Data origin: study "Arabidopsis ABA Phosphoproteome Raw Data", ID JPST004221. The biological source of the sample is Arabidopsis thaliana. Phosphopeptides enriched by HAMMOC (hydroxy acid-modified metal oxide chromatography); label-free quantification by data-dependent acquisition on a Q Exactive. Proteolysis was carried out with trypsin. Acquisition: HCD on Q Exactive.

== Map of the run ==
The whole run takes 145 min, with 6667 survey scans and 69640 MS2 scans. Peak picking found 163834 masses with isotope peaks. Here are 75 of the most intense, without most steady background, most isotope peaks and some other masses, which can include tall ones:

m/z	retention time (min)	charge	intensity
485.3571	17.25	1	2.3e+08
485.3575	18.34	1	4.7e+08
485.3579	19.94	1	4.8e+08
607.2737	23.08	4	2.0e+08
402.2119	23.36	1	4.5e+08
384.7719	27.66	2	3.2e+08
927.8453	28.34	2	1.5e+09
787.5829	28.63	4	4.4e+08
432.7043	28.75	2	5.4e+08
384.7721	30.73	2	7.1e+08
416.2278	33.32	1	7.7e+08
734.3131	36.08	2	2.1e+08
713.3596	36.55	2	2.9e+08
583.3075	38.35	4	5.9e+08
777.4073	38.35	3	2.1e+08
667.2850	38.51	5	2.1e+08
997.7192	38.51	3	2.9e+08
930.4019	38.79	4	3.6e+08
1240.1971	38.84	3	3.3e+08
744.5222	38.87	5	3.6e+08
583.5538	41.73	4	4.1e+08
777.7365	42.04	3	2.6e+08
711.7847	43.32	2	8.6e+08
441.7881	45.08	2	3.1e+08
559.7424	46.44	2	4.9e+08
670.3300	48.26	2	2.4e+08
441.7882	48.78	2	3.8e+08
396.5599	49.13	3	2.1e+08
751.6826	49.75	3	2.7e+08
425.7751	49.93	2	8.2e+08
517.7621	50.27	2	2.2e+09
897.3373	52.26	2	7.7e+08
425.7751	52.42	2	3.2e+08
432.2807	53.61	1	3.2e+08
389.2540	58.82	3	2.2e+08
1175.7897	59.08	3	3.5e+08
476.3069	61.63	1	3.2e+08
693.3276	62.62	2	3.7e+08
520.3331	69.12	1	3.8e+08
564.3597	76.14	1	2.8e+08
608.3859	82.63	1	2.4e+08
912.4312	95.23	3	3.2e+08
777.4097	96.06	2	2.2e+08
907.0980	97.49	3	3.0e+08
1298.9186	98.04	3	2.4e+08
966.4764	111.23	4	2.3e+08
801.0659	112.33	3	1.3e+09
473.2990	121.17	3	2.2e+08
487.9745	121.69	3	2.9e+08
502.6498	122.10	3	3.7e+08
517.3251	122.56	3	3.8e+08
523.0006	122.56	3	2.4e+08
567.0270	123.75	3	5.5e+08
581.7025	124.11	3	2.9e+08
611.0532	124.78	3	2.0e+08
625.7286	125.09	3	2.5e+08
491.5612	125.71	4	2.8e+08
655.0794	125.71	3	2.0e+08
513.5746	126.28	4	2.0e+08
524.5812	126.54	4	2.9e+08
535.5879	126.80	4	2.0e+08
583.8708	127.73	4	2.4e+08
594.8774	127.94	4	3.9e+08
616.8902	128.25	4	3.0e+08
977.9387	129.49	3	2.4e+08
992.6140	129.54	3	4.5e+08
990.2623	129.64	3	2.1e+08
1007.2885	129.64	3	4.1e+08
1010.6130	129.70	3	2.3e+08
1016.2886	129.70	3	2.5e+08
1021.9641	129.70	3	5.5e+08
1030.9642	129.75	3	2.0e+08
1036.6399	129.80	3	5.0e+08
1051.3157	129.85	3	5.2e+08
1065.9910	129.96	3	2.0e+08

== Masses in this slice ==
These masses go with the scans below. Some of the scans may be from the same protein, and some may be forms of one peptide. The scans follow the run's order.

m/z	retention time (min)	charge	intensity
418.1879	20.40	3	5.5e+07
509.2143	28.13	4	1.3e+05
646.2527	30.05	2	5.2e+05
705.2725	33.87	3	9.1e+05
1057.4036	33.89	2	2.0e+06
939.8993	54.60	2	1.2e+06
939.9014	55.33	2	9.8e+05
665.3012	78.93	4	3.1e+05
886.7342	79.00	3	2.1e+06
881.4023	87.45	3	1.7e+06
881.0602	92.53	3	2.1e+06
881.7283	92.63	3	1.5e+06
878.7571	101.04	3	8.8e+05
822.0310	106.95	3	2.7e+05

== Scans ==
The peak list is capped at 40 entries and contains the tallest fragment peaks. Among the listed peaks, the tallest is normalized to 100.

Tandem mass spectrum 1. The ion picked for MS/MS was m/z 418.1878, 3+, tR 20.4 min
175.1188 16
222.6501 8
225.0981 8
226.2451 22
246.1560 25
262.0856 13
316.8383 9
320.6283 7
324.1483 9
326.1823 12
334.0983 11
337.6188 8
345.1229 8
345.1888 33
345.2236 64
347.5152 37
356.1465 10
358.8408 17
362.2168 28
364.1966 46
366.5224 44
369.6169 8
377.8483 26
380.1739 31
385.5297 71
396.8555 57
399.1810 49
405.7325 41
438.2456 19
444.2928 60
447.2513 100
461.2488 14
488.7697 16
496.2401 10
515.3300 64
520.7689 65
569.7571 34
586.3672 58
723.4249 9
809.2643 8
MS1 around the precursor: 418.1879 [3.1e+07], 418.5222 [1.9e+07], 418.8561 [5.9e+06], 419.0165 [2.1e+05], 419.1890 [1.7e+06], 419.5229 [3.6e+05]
Possible peptides:
#1 GGM[+15.9949]TS[+79.9663]HAAVVAR 50%
#2 GGM[+15.9949]T[+79.9663]SHAAVVAR 50%
Ions assigned, taking the likeliest candidate: y1 175.12; y4++ 222.65; y2 246.16; b3 262.09; b7-H3PO4++ 320.63; b6++ 334.10; b4-H2O 345.12; y3 345.22; b8-H3PO4++ 356.15; y7++ 362.22; b7++ 369.62; y10+++ 380.17; parent-H3PO4+++ 385.53; parent-CH4SO+++ 396.86; y11+++ 399.18; y4 444.29; y9-H3PO4++ 447.25; y9++ 496.24; y5 515.33; y10-H3PO4++ 520.77; y10++ 569.76; y6 586.37; y7 723.42; b8 809.26

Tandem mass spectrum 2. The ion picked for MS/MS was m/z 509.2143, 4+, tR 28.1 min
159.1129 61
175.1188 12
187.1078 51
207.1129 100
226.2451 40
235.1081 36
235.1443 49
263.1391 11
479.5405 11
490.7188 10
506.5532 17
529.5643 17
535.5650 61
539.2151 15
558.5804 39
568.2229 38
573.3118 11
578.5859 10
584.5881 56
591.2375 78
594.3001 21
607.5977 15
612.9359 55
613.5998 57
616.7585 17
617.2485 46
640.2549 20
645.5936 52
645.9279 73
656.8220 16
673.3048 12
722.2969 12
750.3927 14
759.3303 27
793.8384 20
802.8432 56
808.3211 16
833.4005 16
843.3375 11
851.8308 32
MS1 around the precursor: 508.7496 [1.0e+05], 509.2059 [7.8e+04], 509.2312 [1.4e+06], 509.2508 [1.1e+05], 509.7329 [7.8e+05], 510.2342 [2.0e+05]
Possible peptides:
#1 VYSDDERS[+79.9663]DHGVQAGYR 40%
#2 VYS[+79.9663]DDERSDHGVQAGYR 40%
#3 VY[+79.9663]SDDERSDHGVQAGYR 5%
Ions assigned, taking the likeliest candidate: y1 175.12; a2 235.14; b2 263.14; y15+++ 591.24; y5 594.30; y16+++ 645.59; y16+++ M+1 645.93; y7 750.39

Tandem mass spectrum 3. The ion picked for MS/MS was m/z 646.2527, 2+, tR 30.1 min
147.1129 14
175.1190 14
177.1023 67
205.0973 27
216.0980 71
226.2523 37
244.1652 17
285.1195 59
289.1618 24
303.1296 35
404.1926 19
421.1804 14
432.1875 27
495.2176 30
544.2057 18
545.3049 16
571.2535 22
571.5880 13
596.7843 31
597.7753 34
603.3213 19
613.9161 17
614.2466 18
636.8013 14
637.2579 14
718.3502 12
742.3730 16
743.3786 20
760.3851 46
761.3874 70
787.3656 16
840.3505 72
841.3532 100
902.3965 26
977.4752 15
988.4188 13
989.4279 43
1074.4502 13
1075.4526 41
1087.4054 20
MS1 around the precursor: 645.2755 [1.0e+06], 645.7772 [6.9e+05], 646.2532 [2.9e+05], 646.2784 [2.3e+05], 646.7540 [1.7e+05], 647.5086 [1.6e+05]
Possible peptides:
#1 GFSDS[+79.9663]DTNVNR 99%
Ions assigned: y1 175.12; a2 177.10; b2 205.10; y2 289.16; y9-H3PO4++ 495.22; y9++ 544.21; y5 603.32; y6 718.35; y7-H3PO4 787.37; y8-H3PO4 902.40; y9-H3PO4 989.43; y9 1087.41

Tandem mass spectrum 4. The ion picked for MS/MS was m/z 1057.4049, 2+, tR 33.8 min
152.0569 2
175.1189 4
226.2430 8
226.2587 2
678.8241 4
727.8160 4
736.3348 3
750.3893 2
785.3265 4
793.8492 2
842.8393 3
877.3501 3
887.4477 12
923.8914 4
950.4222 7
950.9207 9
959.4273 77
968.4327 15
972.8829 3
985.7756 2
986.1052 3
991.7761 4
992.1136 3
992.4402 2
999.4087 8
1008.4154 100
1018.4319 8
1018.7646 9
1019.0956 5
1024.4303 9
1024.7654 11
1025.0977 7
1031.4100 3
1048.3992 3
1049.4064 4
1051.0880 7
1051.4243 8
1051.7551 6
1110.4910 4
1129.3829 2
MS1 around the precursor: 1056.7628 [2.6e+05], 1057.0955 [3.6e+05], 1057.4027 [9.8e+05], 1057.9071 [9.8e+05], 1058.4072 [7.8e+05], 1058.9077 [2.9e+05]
Possible peptides:
#1 VYS[+79.9663]DDERS[+79.9663]DHGVQAGYR 90%
Ions assigned: y1 175.12; y12-H3PO4++ 678.82; y12++ 727.82; y13-H3PO4++ 736.33; y7 750.39; y13++ 785.33; y14-H3PO4++ 793.85; y14++ 842.84; y15-H3PO4++ 877.35; y8 887.45; parent-H3PO4++ 1008.42; parent-H2O++ 1048.40; b9-H3PO4 1129.38

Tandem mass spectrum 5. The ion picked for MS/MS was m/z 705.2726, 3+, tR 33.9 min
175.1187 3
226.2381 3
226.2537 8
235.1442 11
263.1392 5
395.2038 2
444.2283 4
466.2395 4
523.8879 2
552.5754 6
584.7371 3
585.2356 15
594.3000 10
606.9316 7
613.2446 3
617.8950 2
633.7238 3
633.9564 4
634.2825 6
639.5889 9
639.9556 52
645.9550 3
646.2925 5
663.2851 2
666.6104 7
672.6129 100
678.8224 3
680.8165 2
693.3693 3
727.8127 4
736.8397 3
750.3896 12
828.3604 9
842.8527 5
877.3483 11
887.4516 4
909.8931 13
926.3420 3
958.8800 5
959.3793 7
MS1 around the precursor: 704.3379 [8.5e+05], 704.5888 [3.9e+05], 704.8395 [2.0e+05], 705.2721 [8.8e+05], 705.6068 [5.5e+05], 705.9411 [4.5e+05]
Same neutral mass as scan 4, at another charge and at about the same time. Recurring here: that scan's y1, y7, y8 and y12++.
Possible peptides:
#1 VYS[+79.9663]DDERS[+79.9663]DHGVQAGYR 99%
Ions assigned: y1 175.12; a2 235.14; b2 263.14; y3 395.20; y8++ 444.23; y4 466.24; y10++ 585.24; y5 594.30; y15+++ 617.90; b10-H3PO4++ 633.72; y11++ 663.29; parent-H3PO4+++ 672.61; y12-H3PO4++ 678.82; y6 693.37; y12++ 727.81; y7 750.39; y15-H3PO4++ 877.35; y8 887.45; y15++ 926.34; y16-H3PO4++ 958.88; y16-H3PO4++ M+1 959.38

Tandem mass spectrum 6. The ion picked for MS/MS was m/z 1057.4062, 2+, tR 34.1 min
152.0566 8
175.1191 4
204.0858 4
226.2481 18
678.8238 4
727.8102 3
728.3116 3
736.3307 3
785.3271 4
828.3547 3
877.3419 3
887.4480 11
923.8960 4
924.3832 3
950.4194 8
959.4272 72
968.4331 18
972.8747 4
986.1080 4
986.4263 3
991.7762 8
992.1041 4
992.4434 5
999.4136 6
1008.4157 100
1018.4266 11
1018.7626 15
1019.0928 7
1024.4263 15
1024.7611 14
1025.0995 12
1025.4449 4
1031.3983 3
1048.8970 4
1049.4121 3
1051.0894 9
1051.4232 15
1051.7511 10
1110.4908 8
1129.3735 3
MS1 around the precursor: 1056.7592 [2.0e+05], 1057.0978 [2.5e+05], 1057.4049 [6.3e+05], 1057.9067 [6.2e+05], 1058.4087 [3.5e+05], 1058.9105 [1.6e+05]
Same neutral mass as scan 5, at another charge and at about the same time. Shared peaks include that scan's y1, y8 and y12++.
Possible peptides:
#1 VYS[+79.9663]DDERS[+79.9663]DHGVQAGYR 80%
#2 VY[+79.9663]SDDERS[+79.9663]DHGVQAGYR 10%
Ions assigned, taking the likeliest candidate: y1 175.12; y12-H3PO4++ 678.82; y12++ 727.81; y12++ M+1 728.31; y13-H3PO4++ 736.33; y13++ 785.33; y15-H3PO4++ 877.34; y8 887.45; parent-H3PO4++ 1008.42; parent-NH3++ 1048.90; b9-H3PO4 1129.37

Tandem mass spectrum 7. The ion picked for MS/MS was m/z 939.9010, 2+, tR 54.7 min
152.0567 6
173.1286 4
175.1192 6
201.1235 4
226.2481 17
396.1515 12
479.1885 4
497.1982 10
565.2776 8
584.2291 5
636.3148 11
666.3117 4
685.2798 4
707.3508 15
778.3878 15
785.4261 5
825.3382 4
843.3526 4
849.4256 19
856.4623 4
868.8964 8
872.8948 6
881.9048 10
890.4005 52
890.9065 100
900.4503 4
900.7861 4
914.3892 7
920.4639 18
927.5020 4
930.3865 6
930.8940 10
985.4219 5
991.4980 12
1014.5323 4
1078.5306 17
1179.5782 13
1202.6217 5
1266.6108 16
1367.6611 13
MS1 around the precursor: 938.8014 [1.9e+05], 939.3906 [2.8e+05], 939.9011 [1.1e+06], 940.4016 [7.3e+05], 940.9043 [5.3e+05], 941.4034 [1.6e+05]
Possible peptides:
#1 TS[+79.9663]DGATSTSAAAAAAAM[+15.9949]ATR 70%
#2 T[+79.9663]SDGATSTSAAAAAAAM[+15.9949]ATR 30%
Ions assigned, taking the likeliest candidate: y1 175.12; y5 565.28; y6 636.31; y7 707.35; y8 778.39; y9-CH4SO 785.43; y9 849.43; y10-CH4SO 856.46; parent-H3PO4++ 890.91; y10 920.46; y11-CH4SO 927.50; parent-H2O++ 930.89; y11 991.50; y12-CH4SO 1014.53; y12 1078.53; y13 1179.58; y14 1266.61; y15 1367.66

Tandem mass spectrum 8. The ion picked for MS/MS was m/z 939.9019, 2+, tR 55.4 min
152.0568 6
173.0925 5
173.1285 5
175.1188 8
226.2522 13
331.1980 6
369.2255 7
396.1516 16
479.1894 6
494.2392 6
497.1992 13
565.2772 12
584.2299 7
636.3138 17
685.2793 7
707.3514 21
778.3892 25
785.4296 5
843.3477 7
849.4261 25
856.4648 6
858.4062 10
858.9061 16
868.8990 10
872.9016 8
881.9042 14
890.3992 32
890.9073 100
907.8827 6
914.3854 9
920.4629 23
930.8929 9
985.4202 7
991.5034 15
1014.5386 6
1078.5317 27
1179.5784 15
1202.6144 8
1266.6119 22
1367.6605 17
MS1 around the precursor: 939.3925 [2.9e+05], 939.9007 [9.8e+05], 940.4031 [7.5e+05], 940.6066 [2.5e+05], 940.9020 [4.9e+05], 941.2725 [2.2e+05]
Possible peptides:
#1 TS[+79.9663]DGATSTSAAAAAAAM[+15.9949]ATR 70%
#2 T[+79.9663]SDGATSTSAAAAAAAM[+15.9949]ATR 30%
Ions assigned, taking the likeliest candidate: internal AT 173.09; y1 175.12; y4 494.24; y5 565.28; y6 636.31; y7 707.35; y8 778.39; y9-CH4SO 785.43; y9 849.43; y10-CH4SO 856.46; parent-H3PO4++ 890.91; y10 920.46; parent-H2O++ 930.89; y11 991.50; y12-CH4SO 1014.54; y12 1078.53; y13 1179.58; y14-CH4SO 1202.61; y14 1266.61; y15 1367.66

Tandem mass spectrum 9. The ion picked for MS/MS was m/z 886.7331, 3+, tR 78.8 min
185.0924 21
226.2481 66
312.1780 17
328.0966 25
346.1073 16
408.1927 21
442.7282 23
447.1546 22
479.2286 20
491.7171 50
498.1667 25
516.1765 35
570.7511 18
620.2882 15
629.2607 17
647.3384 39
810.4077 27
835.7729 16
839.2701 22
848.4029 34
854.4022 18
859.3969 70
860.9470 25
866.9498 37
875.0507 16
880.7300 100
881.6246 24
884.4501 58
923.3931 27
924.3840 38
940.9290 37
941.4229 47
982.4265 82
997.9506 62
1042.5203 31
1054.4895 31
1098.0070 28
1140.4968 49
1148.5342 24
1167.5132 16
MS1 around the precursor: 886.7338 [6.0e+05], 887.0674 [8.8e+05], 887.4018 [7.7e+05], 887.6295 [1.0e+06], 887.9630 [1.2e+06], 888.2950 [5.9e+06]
Possible peptides:
#1 QSM[+15.9949]TSLNYPFYAVSAPAS[+79.9663]PTHHR 98%
Ions assigned: y2 312.18; b3-NH3 346.11; internal YPF 408.19; y8-H3PO4++ 442.73; b4-NH3 447.15; internal PFYA 479.23; y8++ 491.72; y10++ 570.75; y11++ 620.29; y5 647.34; y15-H3PO4++ 810.41; y15++ 859.40; parent-H2O+++ 880.73; y8-H3PO4 884.45; b8-H2O 923.39; b8-NH3 924.38; y16++ 940.93; y16++ M+1 941.42; y8 982.43; y17++ 997.95; y10-H3PO4 1042.52; y18++ 1054.49; y19++ 1098.01; y10 1140.50; y20++ 1148.53; b10-H2O 1167.51

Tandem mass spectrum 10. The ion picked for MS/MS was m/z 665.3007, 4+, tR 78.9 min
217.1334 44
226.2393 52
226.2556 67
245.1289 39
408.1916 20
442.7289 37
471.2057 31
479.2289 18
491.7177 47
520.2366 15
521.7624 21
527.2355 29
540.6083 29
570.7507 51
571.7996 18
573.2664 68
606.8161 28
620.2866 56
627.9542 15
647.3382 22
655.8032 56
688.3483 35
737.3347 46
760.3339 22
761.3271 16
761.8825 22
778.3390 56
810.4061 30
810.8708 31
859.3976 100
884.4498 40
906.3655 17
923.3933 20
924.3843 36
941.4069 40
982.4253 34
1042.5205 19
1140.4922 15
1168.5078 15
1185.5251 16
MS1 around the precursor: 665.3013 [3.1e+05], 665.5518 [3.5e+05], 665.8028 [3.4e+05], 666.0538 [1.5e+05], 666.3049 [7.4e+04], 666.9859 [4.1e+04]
The same neutral mass as scan 9, at another charge and at about the same time. The peaks in common include scan 9's y5, y8, y8++, y10, y10++, y11++ and y15++.
Possible peptides:
#1 QSM[+15.9949]TSLNYPFYAVSAPAS[+79.9663]PTHHR 90%
Ions assigned: internal PF-CO 217.13; internal PF 245.13; internal YPF 408.19; y8-H3PO4++ 442.73; internal PFYA 479.23; y8++ 491.72; y10-H3PO4++ 521.76; y9++ 527.24; y10++ 570.75; y15+++ 573.27; y12-H3PO4++ 606.82; y11++ 620.29; y5 647.34; y12++ 655.80; y13-H3PO4++ 688.35; y13++ 737.33; b7-H2O 760.33; y14-H3PO4++ 761.88; b7 778.34; y15-H3PO4++ 810.41; y14++ 810.87; y15++ 859.40; y8-H3PO4 884.45; b8-H2O 923.39; b8-NH3 924.38; b8 941.41; y8 982.43; y10-H3PO4 1042.52; y10 1140.49; b10-NH3 1168.51; b10 1185.53

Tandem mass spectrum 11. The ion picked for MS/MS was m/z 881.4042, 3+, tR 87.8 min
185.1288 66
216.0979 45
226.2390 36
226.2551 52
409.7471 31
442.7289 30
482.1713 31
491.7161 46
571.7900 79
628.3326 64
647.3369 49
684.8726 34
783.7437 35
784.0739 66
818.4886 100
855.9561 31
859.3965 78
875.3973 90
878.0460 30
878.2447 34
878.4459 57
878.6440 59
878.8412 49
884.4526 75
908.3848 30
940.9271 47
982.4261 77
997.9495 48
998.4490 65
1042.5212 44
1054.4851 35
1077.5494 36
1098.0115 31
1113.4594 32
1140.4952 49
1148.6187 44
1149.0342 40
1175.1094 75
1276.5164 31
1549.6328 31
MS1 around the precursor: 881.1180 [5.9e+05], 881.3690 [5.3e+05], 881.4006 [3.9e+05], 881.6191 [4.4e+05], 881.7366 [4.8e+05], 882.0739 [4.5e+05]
Compared with scan 10, the neutral mass is about 15.98 Da lighter. Recurring here: that scan's y5, y8, y8++, y10 and y15++.
Possible peptides:
#1 QSMTSLNYPFYAVSAPAS[+79.9663]PTHHR 90%
Ions assigned: b2 216.10; y8-H3PO4++ 442.73; y8++ 491.72; y5 647.34; y15++ 859.40; parent-H2O+++ 875.40; y8-H3PO4 884.45; b8-NH3 908.38; y16++ 940.93; y8 982.43; y17++ 997.95; y17++ M+1 998.45; y10-H3PO4 1042.52; y18++ 1054.49; y19++ 1098.01; y10 1140.50

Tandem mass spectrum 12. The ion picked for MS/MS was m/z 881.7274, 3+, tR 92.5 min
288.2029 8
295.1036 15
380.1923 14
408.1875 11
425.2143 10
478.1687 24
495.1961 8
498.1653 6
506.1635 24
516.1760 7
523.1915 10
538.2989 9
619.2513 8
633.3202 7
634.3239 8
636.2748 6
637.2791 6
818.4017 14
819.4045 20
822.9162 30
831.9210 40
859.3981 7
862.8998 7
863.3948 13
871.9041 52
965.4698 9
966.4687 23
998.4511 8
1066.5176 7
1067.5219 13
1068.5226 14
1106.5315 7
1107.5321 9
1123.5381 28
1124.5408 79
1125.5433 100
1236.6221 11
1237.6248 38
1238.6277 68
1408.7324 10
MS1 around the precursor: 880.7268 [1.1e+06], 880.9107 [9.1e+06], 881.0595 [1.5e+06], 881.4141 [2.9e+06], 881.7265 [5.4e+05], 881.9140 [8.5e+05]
Possible peptides:
#1 QSMTSLN[+0.9840]YPFYAVSAPAS[+79.9663]PTHHR 50%
#2 other 50%
Ions assigned: y15++ 859.40; y17++ 998.45

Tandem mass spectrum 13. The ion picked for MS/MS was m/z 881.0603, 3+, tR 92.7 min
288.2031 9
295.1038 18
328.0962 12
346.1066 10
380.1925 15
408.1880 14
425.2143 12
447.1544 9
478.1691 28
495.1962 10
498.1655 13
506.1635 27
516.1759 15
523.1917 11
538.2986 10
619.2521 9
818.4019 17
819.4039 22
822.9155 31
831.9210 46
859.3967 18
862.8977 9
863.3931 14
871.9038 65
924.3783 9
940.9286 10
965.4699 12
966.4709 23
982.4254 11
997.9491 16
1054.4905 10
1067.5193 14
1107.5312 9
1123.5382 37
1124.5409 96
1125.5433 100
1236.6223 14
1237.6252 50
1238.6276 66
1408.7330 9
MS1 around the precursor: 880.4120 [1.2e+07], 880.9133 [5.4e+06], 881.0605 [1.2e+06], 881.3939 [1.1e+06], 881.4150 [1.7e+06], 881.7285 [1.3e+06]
Against scan 10, the neutral mass is about 17.01 Da lighter. Recurring here: that scan's y8 and y15++. Shifted by that mass: that scan's b8 to 924.38.
Possible peptides:
#1 [-17.0265]-QSM[+15.9949]TSLNYPFYAVSAPAS[+79.9663]PTHHR 70%
#2 [-17.0265]-QSM[+15.9949]TSLNYPFYAVSAPASPT[+79.9663]HHR 10%
#3 other 20%
Ions assigned, taking the likeliest candidate: b3-H2O 328.10; b3 346.11; b4 447.15; b5-H2O 516.18; y15++ 859.40; b8 924.38; y16++ 940.93; y8 982.43; y17++ 997.95; y18++ 1054.49

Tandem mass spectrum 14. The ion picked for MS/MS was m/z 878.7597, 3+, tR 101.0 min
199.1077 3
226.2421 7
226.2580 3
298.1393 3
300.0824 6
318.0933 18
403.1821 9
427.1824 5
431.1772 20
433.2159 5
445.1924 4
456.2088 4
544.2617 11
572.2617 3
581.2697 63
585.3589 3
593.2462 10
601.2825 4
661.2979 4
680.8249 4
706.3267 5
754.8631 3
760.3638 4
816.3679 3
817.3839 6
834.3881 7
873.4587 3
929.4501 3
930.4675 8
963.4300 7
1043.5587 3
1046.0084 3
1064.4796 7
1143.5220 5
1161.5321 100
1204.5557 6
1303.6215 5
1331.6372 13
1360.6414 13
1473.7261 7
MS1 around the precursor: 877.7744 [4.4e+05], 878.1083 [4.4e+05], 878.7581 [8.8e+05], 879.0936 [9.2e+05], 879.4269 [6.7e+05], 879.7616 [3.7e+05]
Possible peptides:
#1 DSDIIGSQIM[+15.9949]GAVGIPTEQLC[+57.0215]SGNR 99%
Ions assigned: internal PT 199.11; b3-H2O 300.08; b3 318.09; a4 403.18; b4 431.18; y4 433.22; internal PTEQ 456.21; b5 544.26; y10-H2O++ 572.26; y10++ 581.27; y5 593.25; b6 601.28; y6 706.33; b8 816.37; y7 834.39; b9 929.45; y8 963.43; y20++ 1046.01; y9 1064.48; y10-H2O 1143.52; y10 1161.53; b12 1204.56; b13 1303.62; y12 1331.64; b14 1360.64; b15 1473.73

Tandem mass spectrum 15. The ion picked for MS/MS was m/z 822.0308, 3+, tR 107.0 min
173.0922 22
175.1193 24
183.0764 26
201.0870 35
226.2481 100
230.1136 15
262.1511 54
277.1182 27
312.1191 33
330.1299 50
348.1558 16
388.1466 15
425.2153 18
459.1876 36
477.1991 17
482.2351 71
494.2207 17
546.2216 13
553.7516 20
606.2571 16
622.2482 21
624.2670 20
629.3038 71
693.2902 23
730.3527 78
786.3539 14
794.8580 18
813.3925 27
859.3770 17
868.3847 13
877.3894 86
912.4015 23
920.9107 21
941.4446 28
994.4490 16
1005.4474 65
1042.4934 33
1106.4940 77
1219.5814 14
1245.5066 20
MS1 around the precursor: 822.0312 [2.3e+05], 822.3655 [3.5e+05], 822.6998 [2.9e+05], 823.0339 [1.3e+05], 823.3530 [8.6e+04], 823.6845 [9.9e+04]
Possible peptides:
#1 EAEFFSFGTNDLTQM[+15.9949]TFGYSR 99%
Ions assigned: a2 173.09; y1 175.12; b2-H2O 183.08; b2 201.09; internal TQ 230.11; y2 262.15; internal EF 277.12; b3-H2O 312.12; b3 330.13; internal AEF 348.16; internal GTND 388.15; y3 425.22; b4-H2O 459.19; b4 477.20; y4 482.24; y8-H2O++ 494.22; y9++ 553.75; b5-H2O 606.26; b5 624.27; y5 629.30; b6-H2O 693.29; y6 730.35; y14-H2O++ 794.86; y7-CH4SO 813.39; y7-H2O 859.38; y15-H2O++ 868.38; y7 877.39; y16-NH3++ 912.40; y16++ 920.91; y8-CH4SO 941.44; y17++ 994.45; y8 1005.45; y9-CH4SO 1042.49; y9 1106.49; y10 1219.58; b11 1245.51

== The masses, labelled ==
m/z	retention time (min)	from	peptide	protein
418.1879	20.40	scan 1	GGM[+15.9949]TS[+79.9663]HAAVVAR (site uncertain)	PPDK
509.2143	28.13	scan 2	VYSDDERS[+79.9663]DHGVQAGYR (site uncertain)	PB1 domain-containing protein (A0A654EQW2)
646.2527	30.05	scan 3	GFSDS[+79.9663]DTNVNR	PB1 domain-containing protein (A0A654EQW2)
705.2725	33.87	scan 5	VYS[+79.9663]DDERS[+79.9663]DHGVQAGYR	PB1 domain-containing protein (A0A654EQW2)
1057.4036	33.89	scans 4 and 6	VYS[+79.9663]DDERS[+79.9663]DHGVQAGYR	PB1 domain-containing protein (A0A654EQW2)
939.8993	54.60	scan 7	TS[+79.9663]DGATSTSAAAAAAAM[+15.9949]ATR (site uncertain)	BZR2
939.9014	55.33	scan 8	TS[+79.9663]DGATSTSAAAAAAAM[+15.9949]ATR (site uncertain)	BZR2
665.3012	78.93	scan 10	QSM[+15.9949]TSLNYPFYAVSAPAS[+79.9663]PTHHR	BZR2
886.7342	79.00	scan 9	QSM[+15.9949]TSLNYPFYAVSAPAS[+79.9663]PTHHR	BZR2
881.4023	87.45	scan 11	QSMTSLNYPFYAVSAPAS[+79.9663]PTHHR	BZR2
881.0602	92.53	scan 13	[-17.0265]-QSM[+15.9949]TSLNYPFYAVSAPAS[+79.9663]PTHHR (uncertain)	BZR2, if the peptide is right
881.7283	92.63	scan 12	QSMTSLN[+0.9840]YPFYAVSAPAS[+79.9663]PTHHR (uncertain)	BZR2, if the peptide is right
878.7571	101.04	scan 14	DSDIIGSQIM[+15.9949]GAVGIPTEQLC[+57.0215]SGNR	PLDGAMMA1
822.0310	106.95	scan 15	EAEFFSFGTNDLTQM[+15.9949]TFGYSR	PPDK

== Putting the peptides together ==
- Scans 1 and 15: 2 peptides of Pyruvate, phosphate dikinase 1, chloroplastic (PPDK, O23404). These scans cover residues 540-551 and 850-870 of its 963 residues.
- Scans 2, 3, 4, 5 and 6: 2 peptides of PB1 domain-containing protein (AN1_LOCUS7164, A0A654EQW2). These scans cover residues 216-226 and 380-396 of its 720 residues.
- Scans 7, 8, 9, 10 and 11: 2 peptides of Protein BRASSINAZOLE-RESISTANT 2 (BZR2, Q9LN63). These scans cover residues 2-21 and 206-228 of its 335 residues. Scans 12 and 13 may belong here too.